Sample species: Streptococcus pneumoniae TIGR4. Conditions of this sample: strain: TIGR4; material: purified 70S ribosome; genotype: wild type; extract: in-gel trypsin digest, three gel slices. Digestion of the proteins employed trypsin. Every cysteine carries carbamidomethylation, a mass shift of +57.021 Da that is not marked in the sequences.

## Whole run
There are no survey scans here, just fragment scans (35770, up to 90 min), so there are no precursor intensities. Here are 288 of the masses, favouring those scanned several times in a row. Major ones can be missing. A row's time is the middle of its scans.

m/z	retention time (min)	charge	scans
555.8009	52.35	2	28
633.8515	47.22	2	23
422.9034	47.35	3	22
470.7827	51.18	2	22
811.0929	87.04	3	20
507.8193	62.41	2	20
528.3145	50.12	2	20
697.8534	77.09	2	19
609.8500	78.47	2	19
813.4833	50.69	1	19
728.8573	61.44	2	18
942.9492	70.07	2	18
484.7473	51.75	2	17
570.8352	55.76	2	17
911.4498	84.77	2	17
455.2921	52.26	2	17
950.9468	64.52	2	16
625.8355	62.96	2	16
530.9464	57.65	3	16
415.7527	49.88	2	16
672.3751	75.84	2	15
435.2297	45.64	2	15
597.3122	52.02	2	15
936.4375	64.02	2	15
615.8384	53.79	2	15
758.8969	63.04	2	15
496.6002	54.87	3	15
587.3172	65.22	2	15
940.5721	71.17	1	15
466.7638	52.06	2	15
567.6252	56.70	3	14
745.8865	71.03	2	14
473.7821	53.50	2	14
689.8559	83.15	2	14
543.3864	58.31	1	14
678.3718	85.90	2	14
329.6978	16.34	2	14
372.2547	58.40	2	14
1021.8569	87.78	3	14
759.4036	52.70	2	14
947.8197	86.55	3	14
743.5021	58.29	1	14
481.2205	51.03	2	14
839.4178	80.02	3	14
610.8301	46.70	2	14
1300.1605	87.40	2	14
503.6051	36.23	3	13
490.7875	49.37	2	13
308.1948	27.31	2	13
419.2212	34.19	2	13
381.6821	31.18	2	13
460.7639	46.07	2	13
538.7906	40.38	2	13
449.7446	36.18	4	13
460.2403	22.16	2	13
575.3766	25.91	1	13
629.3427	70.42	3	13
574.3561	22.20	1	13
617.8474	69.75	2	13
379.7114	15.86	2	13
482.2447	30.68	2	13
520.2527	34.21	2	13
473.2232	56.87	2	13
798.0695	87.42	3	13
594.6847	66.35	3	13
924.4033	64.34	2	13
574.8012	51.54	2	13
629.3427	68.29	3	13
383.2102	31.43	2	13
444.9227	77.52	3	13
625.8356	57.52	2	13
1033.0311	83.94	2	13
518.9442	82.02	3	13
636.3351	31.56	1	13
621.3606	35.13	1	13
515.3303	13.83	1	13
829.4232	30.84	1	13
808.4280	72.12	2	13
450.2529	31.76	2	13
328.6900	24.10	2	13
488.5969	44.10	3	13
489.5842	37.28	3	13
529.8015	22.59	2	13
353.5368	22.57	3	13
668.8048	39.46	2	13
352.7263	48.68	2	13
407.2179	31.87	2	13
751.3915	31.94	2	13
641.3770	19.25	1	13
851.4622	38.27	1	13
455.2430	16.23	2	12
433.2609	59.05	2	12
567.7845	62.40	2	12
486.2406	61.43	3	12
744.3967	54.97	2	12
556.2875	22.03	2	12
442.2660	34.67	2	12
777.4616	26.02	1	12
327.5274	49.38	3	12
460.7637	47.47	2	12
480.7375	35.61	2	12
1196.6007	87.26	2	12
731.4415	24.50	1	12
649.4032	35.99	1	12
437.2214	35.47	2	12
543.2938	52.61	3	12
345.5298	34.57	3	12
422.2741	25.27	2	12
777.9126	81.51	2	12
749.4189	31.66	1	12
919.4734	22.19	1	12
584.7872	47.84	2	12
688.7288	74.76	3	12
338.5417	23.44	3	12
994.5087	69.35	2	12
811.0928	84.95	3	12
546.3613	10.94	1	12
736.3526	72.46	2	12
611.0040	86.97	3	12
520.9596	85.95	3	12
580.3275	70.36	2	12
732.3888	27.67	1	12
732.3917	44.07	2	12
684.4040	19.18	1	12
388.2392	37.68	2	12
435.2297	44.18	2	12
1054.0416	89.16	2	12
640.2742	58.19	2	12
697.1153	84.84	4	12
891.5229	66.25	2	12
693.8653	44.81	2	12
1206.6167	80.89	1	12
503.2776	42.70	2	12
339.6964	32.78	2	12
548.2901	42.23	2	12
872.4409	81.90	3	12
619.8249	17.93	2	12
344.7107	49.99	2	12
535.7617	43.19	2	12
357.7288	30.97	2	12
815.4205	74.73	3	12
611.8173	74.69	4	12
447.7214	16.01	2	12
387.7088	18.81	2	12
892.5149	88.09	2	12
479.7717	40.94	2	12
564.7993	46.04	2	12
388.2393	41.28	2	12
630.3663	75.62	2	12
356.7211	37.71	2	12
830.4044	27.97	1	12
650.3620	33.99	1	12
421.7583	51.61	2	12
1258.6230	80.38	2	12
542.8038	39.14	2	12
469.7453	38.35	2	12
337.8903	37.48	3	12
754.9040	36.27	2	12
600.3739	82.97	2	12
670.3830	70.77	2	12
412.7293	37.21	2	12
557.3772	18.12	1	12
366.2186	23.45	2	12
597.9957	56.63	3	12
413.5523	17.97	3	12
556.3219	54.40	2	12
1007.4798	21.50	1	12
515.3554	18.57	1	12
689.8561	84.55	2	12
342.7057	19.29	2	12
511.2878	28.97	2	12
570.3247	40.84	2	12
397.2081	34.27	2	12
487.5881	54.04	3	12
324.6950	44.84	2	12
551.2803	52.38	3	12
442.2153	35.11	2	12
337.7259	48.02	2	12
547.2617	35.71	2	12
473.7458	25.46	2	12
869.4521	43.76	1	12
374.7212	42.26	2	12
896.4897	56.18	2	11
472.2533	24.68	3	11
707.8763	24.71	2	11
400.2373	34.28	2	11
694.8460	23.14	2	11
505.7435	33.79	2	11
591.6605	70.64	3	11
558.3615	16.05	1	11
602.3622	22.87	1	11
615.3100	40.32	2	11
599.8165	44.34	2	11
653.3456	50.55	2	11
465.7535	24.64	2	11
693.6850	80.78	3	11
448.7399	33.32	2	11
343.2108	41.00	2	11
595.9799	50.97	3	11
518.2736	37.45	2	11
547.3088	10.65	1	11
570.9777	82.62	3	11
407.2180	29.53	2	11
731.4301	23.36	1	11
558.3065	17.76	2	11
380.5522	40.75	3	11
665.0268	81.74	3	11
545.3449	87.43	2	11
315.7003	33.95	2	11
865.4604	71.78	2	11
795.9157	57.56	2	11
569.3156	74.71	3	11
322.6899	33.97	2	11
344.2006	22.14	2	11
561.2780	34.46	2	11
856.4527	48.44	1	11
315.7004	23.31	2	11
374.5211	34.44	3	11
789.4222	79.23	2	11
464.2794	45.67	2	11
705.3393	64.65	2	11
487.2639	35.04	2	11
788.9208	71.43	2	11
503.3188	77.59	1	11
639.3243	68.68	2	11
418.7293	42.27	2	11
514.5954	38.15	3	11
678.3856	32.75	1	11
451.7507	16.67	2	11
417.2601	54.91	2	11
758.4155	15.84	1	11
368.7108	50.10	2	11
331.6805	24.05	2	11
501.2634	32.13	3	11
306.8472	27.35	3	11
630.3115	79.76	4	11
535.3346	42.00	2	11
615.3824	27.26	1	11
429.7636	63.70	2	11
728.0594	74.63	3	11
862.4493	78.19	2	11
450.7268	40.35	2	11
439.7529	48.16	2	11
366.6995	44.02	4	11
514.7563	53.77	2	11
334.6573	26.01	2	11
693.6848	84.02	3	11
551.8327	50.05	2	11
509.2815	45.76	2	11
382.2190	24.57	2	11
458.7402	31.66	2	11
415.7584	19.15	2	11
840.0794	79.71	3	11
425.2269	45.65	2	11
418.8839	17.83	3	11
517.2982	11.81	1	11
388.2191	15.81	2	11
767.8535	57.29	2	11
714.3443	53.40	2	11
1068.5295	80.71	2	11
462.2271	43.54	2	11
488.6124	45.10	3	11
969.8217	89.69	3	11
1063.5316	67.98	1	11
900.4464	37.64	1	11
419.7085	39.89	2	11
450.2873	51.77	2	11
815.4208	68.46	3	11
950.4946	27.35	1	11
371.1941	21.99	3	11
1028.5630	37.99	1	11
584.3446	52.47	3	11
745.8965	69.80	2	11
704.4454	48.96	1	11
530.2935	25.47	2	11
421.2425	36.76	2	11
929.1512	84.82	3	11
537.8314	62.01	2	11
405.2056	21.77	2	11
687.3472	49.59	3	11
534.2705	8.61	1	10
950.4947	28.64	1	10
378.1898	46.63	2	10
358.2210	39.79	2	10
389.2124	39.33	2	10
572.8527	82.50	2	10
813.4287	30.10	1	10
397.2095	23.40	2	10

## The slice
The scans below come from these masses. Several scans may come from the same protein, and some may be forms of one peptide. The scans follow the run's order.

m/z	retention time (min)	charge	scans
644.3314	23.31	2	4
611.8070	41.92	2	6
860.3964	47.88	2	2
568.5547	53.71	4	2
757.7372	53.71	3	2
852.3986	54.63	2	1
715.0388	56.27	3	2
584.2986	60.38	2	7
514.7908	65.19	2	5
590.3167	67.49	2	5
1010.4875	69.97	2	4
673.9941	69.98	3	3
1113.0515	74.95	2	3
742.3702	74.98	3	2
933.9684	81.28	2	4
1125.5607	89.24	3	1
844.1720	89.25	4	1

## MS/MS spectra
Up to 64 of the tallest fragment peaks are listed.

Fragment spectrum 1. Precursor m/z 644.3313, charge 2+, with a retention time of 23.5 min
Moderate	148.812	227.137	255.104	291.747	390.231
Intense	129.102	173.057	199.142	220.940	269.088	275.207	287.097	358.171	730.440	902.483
Peak identities:
* 129.102 = y1-H2O
* 173.057 = b2
* 269.088 = b3-H2O
* 275.207 = y2
* 287.097 = b3
* 390.231 = y3
* 730.440 = y7
* 902.483 = y9
Possible peptides:
  DGNVGDIGGIDKK | 99%
Protein: endopeptidase La (SP_1967, A0A0H2URQ4)

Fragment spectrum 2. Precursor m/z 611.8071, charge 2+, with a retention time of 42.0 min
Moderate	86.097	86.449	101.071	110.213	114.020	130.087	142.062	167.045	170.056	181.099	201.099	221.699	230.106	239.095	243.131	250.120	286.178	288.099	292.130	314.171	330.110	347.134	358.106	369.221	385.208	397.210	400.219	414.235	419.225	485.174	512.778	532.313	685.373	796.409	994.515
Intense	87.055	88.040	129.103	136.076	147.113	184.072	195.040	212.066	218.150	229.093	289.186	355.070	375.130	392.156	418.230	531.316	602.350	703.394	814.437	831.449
Peak identities:
* 86.097 = imm. L/I
* 87.055 = a1
* 101.071 = imm. Q
* 129.103 = y1-H2O
* 130.087 = y1-NH3
* 136.076 = imm. Y
* 147.113 = y1
* 201.099 = a2
* 212.066 = b2-NH3
* 218.150 = y2
* 229.093 = b2
* 243.131 = internal LE
* 286.178 = internal TAL
* 289.186 = y3
* 292.130 = internal YQ
* 314.171 = internal ALE
* 375.130 = b3-NH3
* 385.208 = internal ALEA
* 392.156 = b3
* 400.219 = y4-H2O
* 414.235 = internal QTAL
* 418.230 = y4
* 531.316 = y5
* 602.350 = y6
* 703.394 = y7
* 814.437 = y8-NH3
* 831.449 = y8
* 994.515 = y9
Possible peptides:
  NNYQTALEAAK | 99%
Protein: endopeptidase La (SP_1967, A0A0H2URQ4)

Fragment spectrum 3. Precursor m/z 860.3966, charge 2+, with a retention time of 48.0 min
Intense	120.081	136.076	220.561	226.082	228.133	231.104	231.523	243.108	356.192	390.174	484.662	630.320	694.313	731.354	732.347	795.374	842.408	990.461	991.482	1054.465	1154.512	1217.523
Peak identities:
* 120.081 = imm. F
* 136.076 = imm. Y
* 228.133 = b2
* 356.192 = b3
* 390.174 = internal NQF
* 630.320 = y6-CH4SO
* 694.313 = y6
* 795.374 = y7
* 990.461 = y9-CH4SO
* 1054.465 = y9
* 1217.523 = y10
Possible peptides:
  INQFYMQTSQNM[Oxidation]AK | 90%
Protein: endopeptidase La (SP_1967, A0A0H2URQ4)

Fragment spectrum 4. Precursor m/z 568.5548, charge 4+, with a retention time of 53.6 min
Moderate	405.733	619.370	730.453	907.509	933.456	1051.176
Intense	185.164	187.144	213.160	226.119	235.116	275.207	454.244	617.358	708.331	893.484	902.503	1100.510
Relative to scan 1, the neutral mass is about 983.54 Da heavier. Shared peaks include scan 1's y2, y7 and y9.
Peak identities:
* 185.164 = a2
* 213.160 = b2
* 275.207 = y2
* 617.358 = y6
* 730.453 = y7
* 902.503 = y9
Possible peptides:
  IVAGTGTIDRDGNVGDIGGIDKK | 60%
  another sequence or form | 40%
Protein: endopeptidase La (SP_1967, A0A0H2URQ4), if the peptide is right

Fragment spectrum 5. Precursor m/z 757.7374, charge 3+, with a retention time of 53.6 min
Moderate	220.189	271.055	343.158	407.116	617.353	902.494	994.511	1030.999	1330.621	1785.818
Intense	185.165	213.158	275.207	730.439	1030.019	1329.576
Compared with scan 1, the neutral mass is about 983.54 Da heavier. Recurring here: scan 1's y2, y7 and y9.
Peak identities:
* 185.165 = a2
* 213.158 = b2
* 275.207 = y2
* 343.158 = internal GDIG
* 617.353 = y6
* 730.439 = y7
* 902.494 = y9
* 994.511 = y20(2+)
* 1030.019 = y21(2+)
Possible peptides:
  IVAGTGTIDRDGNVGDIGGIDKK | 90%
Protein: endopeptidase La (SP_1967, A0A0H2URQ4)

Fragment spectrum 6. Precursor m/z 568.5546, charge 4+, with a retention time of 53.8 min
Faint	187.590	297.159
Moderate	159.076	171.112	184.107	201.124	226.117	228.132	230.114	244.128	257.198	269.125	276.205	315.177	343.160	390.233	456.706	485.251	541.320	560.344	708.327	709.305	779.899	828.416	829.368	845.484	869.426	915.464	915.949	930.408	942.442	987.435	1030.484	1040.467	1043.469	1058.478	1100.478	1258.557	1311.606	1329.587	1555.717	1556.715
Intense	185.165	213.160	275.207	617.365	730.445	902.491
The same neutral mass as scan 5, in a different charge state and at about the same time. Shared peaks include scan 5's b2, y2, y6, y7 and y9.
Peak identities:
* 159.076 = internal GT
* 171.112 = internal VA
* 185.165 = a2
* 213.160 = b2
* 228.132 = internal VAG
* 230.114 = internal AGT
* 244.128 = internal DK
* 257.198 = y2-H2O
* 275.207 = y2
* 343.160 = internal GDIG
* 390.233 = y3
* 560.344 = y5
* 617.365 = y6
* 730.445 = y7
* 779.899 = y15(2+)
* 845.484 = y8
* 902.491 = y9
* 915.464 = y18(2+)
Possible peptides:
  IVAGTGTIDRDGNVGDIGGIDKK | 90%
Protein: endopeptidase La (SP_1967, A0A0H2URQ4)

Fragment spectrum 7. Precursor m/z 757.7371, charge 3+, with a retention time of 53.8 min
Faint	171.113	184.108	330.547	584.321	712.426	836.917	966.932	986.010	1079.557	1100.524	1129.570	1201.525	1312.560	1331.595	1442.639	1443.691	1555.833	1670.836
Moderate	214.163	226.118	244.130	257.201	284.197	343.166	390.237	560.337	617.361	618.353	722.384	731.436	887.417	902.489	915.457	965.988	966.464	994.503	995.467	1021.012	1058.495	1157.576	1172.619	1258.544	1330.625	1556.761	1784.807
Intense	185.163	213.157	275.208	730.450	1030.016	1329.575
Same neutral mass as scan 6, at another charge and at about the same time. The peaks in common include scan 6's b2, y2, y3, y5, y6, y7, y9 and y18(2+).
Peak identities:
* 171.113 = internal VA
* 185.163 = a2
* 213.157 = b2
* 244.130 = internal DK
* 275.208 = y2
* 284.197 = b3
* 390.237 = y3
* 560.337 = y5
* 617.361 = y6
* 712.426 = y7-H2O
* 722.384 = y14(2+)
* 730.450 = y7
* 902.489 = y9
* 915.457 = y18(2+)
* 965.988 = y19(2+)
* 986.010 = y20-NH3(2+)
* 994.503 = y20(2+)
* 1021.012 = y21-H2O(2+)
* 1030.016 = y21(2+)
* 1079.557 = y22(2+)
* 1172.619 = y12
Possible peptides:
  IVAGTGTIDRDGNVGDIGGIDKK | 99%
Protein: endopeptidase La (SP_1967, A0A0H2URQ4)

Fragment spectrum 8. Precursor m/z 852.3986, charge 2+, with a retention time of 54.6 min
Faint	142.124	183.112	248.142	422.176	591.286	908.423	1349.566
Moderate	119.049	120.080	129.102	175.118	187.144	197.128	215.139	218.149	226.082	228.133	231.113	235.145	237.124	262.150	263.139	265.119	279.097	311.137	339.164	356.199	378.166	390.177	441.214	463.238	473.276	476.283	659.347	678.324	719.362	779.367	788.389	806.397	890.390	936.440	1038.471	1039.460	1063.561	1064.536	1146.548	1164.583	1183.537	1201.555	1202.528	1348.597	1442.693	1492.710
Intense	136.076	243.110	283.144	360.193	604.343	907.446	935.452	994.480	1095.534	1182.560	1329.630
Relative to scan 3, this peptide measures about 16.00 Da lighter. Recurring here: that scan's b2 and b3. Shifted by that mass: that scan's y6 to 678.324, y7 to 779.367, y9 to 1038.471.
Peak identities:
* 120.080 = imm. F
* 129.102 = y1-H2O
* 136.076 = imm. Y
* 218.149 = y2
* 228.133 = b2
* 339.164 = b3-NH3
* 356.199 = b3
* 390.177 = internal NQF
* 463.238 = y4
* 591.286 = y5
* 678.324 = y6
* 779.367 = y7
* 890.390 = y8-NH3
* 907.446 = y8
* 1038.471 = y9
* 1183.537 = y10-H2O
* 1201.555 = y10
* 1348.597 = y11
Possible peptides:
  INQFYMQTSQNMAK | 99%
Protein: endopeptidase La (SP_1967, A0A0H2URQ4)

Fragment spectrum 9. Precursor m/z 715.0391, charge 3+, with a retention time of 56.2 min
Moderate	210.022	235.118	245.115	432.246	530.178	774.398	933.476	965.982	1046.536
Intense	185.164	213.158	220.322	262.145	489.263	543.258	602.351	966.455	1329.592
Relative to scan 6, this peptide measures about 128.09 Da lighter. Shared peaks include that scan's b2. Shifted by that mass: scan 6's y3 to 262.145 (y2 here), y5 to 432.246 (y4 here), y6 to 489.263 (y5 here), y7 to 602.351 (y6 here), y9 to 774.398 (y8 here).
Peak identities:
* 185.164 = a2
* 213.158 = b2
* 245.115 = y2-NH3
* 262.145 = y2
* 432.246 = y4
* 489.263 = y5
* 602.351 = y6
* 774.398 = y8
* 965.982 = y20(2+)
Possible peptides:
  IVAGTGTIDRDGNVGDIGGIDK | 90%
Protein: endopeptidase La (SP_1967, A0A0H2URQ4)

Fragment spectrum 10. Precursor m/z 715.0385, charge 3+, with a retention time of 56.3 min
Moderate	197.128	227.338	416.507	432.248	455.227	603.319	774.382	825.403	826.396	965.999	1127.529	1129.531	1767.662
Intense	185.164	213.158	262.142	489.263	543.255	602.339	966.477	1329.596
The same precursor as scan 9 and at about the same time. Shared peaks include scan 9's b2, y2, y4, y5, y6 and y8.
Peak identities:
* 185.164 = a2
* 213.158 = b2
* 262.142 = y2
* 432.248 = y4
* 489.263 = y5
* 602.339 = y6
* 774.382 = y8
Possible peptides:
  IVAGTGTIDRDGNVGDIGGIDK | 60%
  another sequence or form | 40%
Protein: endopeptidase La (SP_1967, A0A0H2URQ4), if the peptide is right

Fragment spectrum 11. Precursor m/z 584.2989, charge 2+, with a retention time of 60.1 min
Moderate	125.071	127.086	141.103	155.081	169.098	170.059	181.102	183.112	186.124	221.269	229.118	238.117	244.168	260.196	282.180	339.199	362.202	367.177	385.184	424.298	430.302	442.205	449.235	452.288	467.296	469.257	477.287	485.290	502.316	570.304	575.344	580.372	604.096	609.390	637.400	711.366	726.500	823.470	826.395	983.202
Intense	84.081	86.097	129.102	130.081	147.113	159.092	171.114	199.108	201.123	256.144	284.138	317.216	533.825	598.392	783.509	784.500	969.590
Peak identities:
* 84.081 = imm. K-NH3
* 86.097 = imm. L/I
* 129.102 = y1-H2O
* 147.113 = y1
* 201.123 = a2
* 229.118 = b2
* 362.202 = y3
* 449.235 = y4
* 711.366 = y6
* 826.395 = y7
Possible peptides:
  DLIDYVSSQK | 99%
Protein: endopeptidase La (SP_1967, A0A0H2URQ4)

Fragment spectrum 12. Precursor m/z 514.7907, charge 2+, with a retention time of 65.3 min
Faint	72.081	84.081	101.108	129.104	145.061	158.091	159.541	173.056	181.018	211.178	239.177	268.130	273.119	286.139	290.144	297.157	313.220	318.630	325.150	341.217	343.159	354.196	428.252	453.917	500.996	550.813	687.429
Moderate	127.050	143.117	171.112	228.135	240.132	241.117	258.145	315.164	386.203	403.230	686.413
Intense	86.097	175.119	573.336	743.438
Peak identities:
* 86.097 = imm. L/I
* 143.117 = internal GI-CO
* 145.061 = a2
* 158.091 = y1-NH3
* 171.112 = internal GI
* 173.056 = b2
* 175.119 = y1
* 228.135 = internal GIG
* 258.145 = a3
* 268.130 = b3-H2O
* 273.119 = y2-NH3
* 286.139 = b3
* 290.144 = y2
* 315.164 = a4
* 325.150 = b4-H2O
* 341.217 = internal GIGI
* 343.159 = b4
* 386.203 = y3-NH3
* 403.230 = y3
* 573.336 = y5
* 686.413 = y6
* 743.438 = y7
Possible peptides:
  N[Deamidated]GIGIGLIDR | 98%
Protein: endopeptidase La (SP_1967, A0A0H2URQ4)

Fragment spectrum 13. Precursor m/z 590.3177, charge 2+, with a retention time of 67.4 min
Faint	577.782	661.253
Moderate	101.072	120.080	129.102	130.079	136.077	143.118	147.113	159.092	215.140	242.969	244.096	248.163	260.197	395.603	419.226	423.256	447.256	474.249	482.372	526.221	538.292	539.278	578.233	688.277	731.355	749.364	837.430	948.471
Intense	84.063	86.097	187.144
Peak identities:
* 86.097 = imm. L/I
* 101.072 = imm. Q
* 129.102 = y1-H2O
* 136.077 = imm. Y
* 147.113 = y1
* 187.144 = a2
* 215.140 = b2
* 244.096 = internal QD
* 260.197 = y2
* 419.226 = y7(2+)
* 423.256 = y3
* 474.249 = y8-H2O(2+)
* 538.292 = y4
* 837.430 = y7
* 948.471 = y8-NH3
Possible peptides:
  TLQDAIDYLK | 99%
Protein: endopeptidase La (SP_1967, A0A0H2URQ4)

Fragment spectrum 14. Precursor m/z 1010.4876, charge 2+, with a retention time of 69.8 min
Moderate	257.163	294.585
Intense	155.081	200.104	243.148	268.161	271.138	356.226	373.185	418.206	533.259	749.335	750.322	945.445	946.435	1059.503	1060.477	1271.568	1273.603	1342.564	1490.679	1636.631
Peak identities:
* 200.104 = b3
* 243.148 = a4
* 257.163 = y2-H2O
* 271.138 = b4
* 533.259 = y4
* 749.335 = y6
* 945.445 = y8
* 1059.503 = y9
* 1271.568 = y11
Possible peptides:
  AGAAIFFAPDNPVSEEEQK | 90%
Protein: endopeptidase La (SP_1967, A0A0H2URQ4)

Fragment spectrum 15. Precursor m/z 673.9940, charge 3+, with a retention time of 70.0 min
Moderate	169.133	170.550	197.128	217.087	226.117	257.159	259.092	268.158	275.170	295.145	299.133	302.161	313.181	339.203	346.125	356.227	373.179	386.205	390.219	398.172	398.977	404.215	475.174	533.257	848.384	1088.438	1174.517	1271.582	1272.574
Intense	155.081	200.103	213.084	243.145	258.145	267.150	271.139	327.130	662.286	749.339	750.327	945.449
The same neutral mass as scan 14, in a different charge state and at about the same time. Shared peaks include scan 14's b3, b4, y4, y6, y8 and y11.
Peak identities:
* 169.133 = internal PV-CO
* 197.128 = internal PV
* 200.103 = b3
* 213.084 = internal PD
* 243.145 = a4
* 257.159 = y2-H2O
* 258.145 = y2-NH3
* 259.092 = internal EE
* 267.150 = internal FF-CO
* 271.139 = b4
* 275.170 = y2
* 295.145 = internal FF
* 327.130 = internal PDN
* 346.125 = internal SEE
* 386.205 = y3-H2O
* 404.215 = y3
* 533.257 = y4
* 662.286 = y5
* 749.339 = y6
* 848.384 = y7
* 945.449 = y8
* 1174.517 = y10
* 1271.582 = y11
* 1272.574 = y11+i
Possible peptides:
  AGAAIFFAPDNPVSEEEQK | 99%
Protein: endopeptidase La (SP_1967, A0A0H2URQ4)

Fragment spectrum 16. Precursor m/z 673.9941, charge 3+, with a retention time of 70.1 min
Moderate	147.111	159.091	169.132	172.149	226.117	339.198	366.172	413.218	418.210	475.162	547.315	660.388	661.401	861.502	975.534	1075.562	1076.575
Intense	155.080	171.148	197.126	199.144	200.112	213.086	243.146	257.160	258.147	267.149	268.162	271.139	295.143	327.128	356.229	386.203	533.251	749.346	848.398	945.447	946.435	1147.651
The same neutral mass as scan 14, at another charge and at about the same time. Recurring here: that scan's b4, y4, y6 and y8.
Peak identities:
* 147.111 = y1
* 243.146 = a4
* 257.160 = y2-H2O
* 258.147 = y2-NH3
* 271.139 = b4
* 327.128 = internal PDN
* 386.203 = y3-H2O
* 475.162 = internal SEEE
* 533.251 = y4
* 749.346 = y6
* 848.398 = y7
* 945.447 = y8
* 946.435 = y17(2+)
Possible peptides:
  AGAAIFFAPDNPVSEEEQK | 90%
Protein: endopeptidase La (SP_1967, A0A0H2URQ4)

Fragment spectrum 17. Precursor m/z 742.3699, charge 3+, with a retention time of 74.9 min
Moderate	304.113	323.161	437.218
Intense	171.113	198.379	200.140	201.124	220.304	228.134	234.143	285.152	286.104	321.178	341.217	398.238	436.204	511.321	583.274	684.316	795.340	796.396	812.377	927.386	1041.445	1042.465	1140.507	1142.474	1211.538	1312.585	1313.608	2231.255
Peak identities:
* 171.113 = b2
* 200.140 = internal LN-CO
* 201.124 = internal IS
* 228.134 = internal LN
* 234.143 = y2
* 285.152 = internal AVN
* 286.104 = internal SDT-H2O
* 304.113 = internal SDT
* 321.178 = y3
* 341.217 = internal ILN
* 398.238 = b4
* 436.204 = y4
* 511.321 = b5
* 583.274 = y5
* 684.316 = y6
* 795.340 = y7-NH3
* 812.377 = y7
* 1041.445 = y9
* 1140.507 = y10
* 1211.538 = y11
* 1312.585 = y12
Possible peptides:
  GILNISDTVTAVNDQTFDSSK | 99%
Protein: endopeptidase La (SP_1967, A0A0H2URQ4)

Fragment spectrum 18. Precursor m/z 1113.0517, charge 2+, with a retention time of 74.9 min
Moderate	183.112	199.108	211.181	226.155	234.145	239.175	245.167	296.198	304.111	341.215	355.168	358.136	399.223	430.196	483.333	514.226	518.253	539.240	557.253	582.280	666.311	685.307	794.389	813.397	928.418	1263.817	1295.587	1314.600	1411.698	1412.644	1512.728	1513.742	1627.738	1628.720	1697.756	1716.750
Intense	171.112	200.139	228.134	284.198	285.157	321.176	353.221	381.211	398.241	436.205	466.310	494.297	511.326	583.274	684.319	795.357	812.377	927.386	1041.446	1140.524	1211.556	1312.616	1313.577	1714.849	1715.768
Same neutral mass as scan 17, at another charge and at about the same time. Recurring here: scan 17's y3, y4, y5, y6, y7, y9, y10 and y11.
Peak identities:
* 171.112 = b2
* 200.139 = internal LN-CO
* 228.134 = internal LN
* 234.145 = y2
* 284.198 = b3
* 285.157 = internal AVN
* 321.176 = y3
* 358.136 = internal NDQ
* 381.211 = b4-NH3
* 398.241 = b4
* 430.196 = internal NISD
* 436.205 = y4
* 483.333 = a5
* 494.297 = b5-NH3
* 511.326 = b5
* 583.274 = y5
* 666.311 = y6-H2O
* 684.319 = y6
* 795.357 = y7-NH3
* 812.377 = y7
* 1041.446 = y9
* 1140.524 = y10
* 1211.556 = y11
* 1295.587 = y12-NH3
* 1312.616 = y12
* 1411.698 = y13
* 1512.728 = y14
* 1513.742 = y14+i
* 1627.738 = y15
* 1697.756 = y16-NH3
Possible peptides:
  GILNISDTVTAVNDQTFDSSK | 99%
Protein: endopeptidase La (SP_1967, A0A0H2URQ4)

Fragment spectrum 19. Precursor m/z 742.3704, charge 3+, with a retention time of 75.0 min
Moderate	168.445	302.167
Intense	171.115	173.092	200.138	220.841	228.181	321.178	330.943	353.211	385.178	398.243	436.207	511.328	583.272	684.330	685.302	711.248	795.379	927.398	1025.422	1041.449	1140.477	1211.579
The same neutral mass as scan 18, at another charge and at about the same time. Shared peaks include scan 18's b4, b5, y3, y4, y5, y6, y9 and y11.
Peak identities:
* 171.115 = b2
* 173.092 = internal TA
* 321.178 = y3
* 398.243 = b4
* 436.207 = y4
* 511.328 = b5
* 583.272 = y5
* 684.330 = y6
* 927.398 = y8
* 1041.449 = y9
* 1211.579 = y11
Possible peptides:
  GILNISDTVTAVNDQTFDSSK | 90%
Protein: endopeptidase La (SP_1967, A0A0H2URQ4)

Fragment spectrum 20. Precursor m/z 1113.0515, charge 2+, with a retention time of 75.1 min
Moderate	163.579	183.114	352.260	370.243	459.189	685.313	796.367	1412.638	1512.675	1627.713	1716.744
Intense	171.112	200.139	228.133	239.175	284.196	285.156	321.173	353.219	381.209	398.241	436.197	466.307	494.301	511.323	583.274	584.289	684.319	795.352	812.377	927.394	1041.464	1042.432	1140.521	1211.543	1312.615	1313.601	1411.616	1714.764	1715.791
The same precursor as scan 18 and at about the same time. Recurring here: that scan's y5, y6, y7, y9, y10, y11, y12 and y15.
Peak identities:
* 171.112 = b2
* 200.139 = internal LN-CO
* 228.133 = internal LN
* 284.196 = b3
* 285.156 = internal AVN
* 321.173 = y3
* 370.243 = a4
* 381.209 = b4-NH3
* 398.241 = b4
* 436.197 = y4
* 494.301 = b5-NH3
* 511.323 = b5
* 583.274 = y5
* 684.319 = y6
* 795.352 = y7-NH3
* 812.377 = y7
* 927.394 = y8
* 1041.464 = y9
* 1140.521 = y10
* 1211.543 = y11
* 1312.615 = y12
* 1627.713 = y15
* 1714.764 = y16
Possible peptides:
  GILNISDTVTAVNDQTFDSSK | 99%
Protein: endopeptidase La (SP_1967, A0A0H2URQ4)

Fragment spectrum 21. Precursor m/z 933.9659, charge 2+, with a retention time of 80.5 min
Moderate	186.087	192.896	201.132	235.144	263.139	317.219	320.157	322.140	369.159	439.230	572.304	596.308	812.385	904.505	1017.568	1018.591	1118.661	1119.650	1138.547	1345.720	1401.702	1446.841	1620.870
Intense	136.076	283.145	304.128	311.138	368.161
Peak identities:
* 136.076 = imm. Y
* 235.144 = internal VY-CO
* 263.139 = internal VY
* 283.145 = a2
* 311.138 = b2
* 368.161 = b3
* 596.308 = y5
* 812.385 = y7
Possible peptides:
  YFGVYVLNVTDNSTFK | 90%
Protein: endopeptidase La (SP_1967, A0A0H2URQ4)

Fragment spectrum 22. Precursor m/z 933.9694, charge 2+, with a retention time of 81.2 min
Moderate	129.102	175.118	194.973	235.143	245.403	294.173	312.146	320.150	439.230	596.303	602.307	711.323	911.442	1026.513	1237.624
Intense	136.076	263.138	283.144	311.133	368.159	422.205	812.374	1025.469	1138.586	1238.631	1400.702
Same precursor as scan 21. Recurring here: that scan's b3, y5 and y7.
Peak identities:
* 129.102 = y1-H2O
* 136.076 = imm. Y
* 235.143 = internal VY-CO
* 263.138 = internal VY
* 283.144 = a2
* 368.159 = b3
* 596.303 = y5
* 711.323 = y6
* 812.374 = y7
* 911.442 = y8
* 1237.624 = y11
* 1238.631 = y11+i
* 1400.702 = y12
Possible peptides:
  YFGVYVLNVTDNSTFK | 99%
Protein: endopeptidase La (SP_1967, A0A0H2URQ4)

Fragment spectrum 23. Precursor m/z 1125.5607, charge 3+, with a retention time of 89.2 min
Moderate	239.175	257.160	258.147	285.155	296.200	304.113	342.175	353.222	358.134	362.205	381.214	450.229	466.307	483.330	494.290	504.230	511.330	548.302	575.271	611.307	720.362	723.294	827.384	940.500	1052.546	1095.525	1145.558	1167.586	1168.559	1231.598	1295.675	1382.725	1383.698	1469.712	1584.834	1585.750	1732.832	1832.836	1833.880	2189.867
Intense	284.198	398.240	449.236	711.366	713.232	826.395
Peak identities:
* 257.160 = y2-H2O
* 258.147 = y2-NH3
* 284.198 = b3
* 285.155 = internal AVN
* 304.113 = internal SDT
* 358.134 = internal NDQ
* 362.205 = y3
* 381.214 = b4-NH3
* 398.240 = b4
* 449.236 = y4
* 483.330 = a5
* 494.290 = b5-NH3
* 511.330 = b5
* 548.302 = y5
* 711.366 = y6
* 826.395 = y7
* 1052.546 = y9
* 1095.525 = y19(2+)
* 1167.586 = y10
* 1295.675 = y11
* 1382.725 = y12
Possible peptides:
  GILNISDTVTAVNDQTFDSSKDLIDYVSSQK as its M+1 isotope | 45%
  GILNISDTVTAVDDQTFDSSKDLIDYVSSQK | 45%
The fragments do not clearly separate these candidates.
Protein: endopeptidase La (SP_1967, A0A0H2URQ4), if the peptide is right

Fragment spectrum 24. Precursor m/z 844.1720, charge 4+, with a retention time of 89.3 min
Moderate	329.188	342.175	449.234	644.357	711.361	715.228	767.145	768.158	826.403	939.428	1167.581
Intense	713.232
Compared with scan 11, the neutral mass is about 2206.08 Da heavier. Shared peaks include that scan's y4, y6 and y7.
Peak identities:
* 449.234 = y4
* 711.361 = y6
* 826.403 = y7
* 1167.581 = y10
Possible peptides:
  GILNISDTVTAVNDQTFDSSKDLIDYVSSQK | 60%
  another sequence or form | 40%
Protein: endopeptidase La (SP_1967, A0A0H2URQ4), if the peptide is right

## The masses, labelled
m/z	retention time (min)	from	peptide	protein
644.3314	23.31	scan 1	DGNVGDIGGIDKK	endopeptidase La (A0A0H2URQ4)
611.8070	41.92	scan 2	NNYQTALEAAK	endopeptidase La (A0A0H2URQ4)
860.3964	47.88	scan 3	INQFYMQTSQNM[Oxidation]AK	endopeptidase La (A0A0H2URQ4)
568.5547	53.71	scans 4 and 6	IVAGTGTIDRDGNVGDIGGIDKK	endopeptidase La (A0A0H2URQ4)
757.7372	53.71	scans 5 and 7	IVAGTGTIDRDGNVGDIGGIDKK	endopeptidase La (A0A0H2URQ4)
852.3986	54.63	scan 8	INQFYMQTSQNMAK	endopeptidase La (A0A0H2URQ4)
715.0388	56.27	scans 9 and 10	IVAGTGTIDRDGNVGDIGGIDK	endopeptidase La (A0A0H2URQ4)
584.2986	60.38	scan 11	DLIDYVSSQK	endopeptidase La (A0A0H2URQ4)
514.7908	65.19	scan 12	N[Deamidated]GIGIGLIDR	endopeptidase La (A0A0H2URQ4)
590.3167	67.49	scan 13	TLQDAIDYLK	endopeptidase La (A0A0H2URQ4)
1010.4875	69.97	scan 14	AGAAIFFAPDNPVSEEEQK	endopeptidase La (A0A0H2URQ4)
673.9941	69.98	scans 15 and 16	AGAAIFFAPDNPVSEEEQK	endopeptidase La (A0A0H2URQ4)
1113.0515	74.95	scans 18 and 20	GILNISDTVTAVNDQTFDSSK	endopeptidase La (A0A0H2URQ4)
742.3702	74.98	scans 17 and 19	GILNISDTVTAVNDQTFDSSK	endopeptidase La (A0A0H2URQ4)
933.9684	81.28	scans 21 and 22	YFGVYVLNVTDNSTFK	endopeptidase La (A0A0H2URQ4)
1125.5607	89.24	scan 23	GILNISDTVTAVNDQTFDSSKDLIDYVSSQK as its M+1 isotope (only a guess)	endopeptidase La (A0A0H2URQ4), if the peptide is right
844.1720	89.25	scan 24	GILNISDTVTAVNDQTFDSSKDLIDYVSSQK (uncertain)	endopeptidase La (A0A0H2URQ4), if the peptide is right

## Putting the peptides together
- Scans 1, 2, 3, 5, 6, 7, 8, 9, 11, 12, 13, 14, 15, 16, 17, 18, 19, 20, 21 and 22: 11 peptides of endopeptidase La (SP_1967, A0A0H2URQ4). These scans cover residues 100-113, 128-174, 204-213, 256-278, 285-303, 310-320 and 333-342 of its 345 residues. Scans 4, 10, 23 and 24 may belong here too.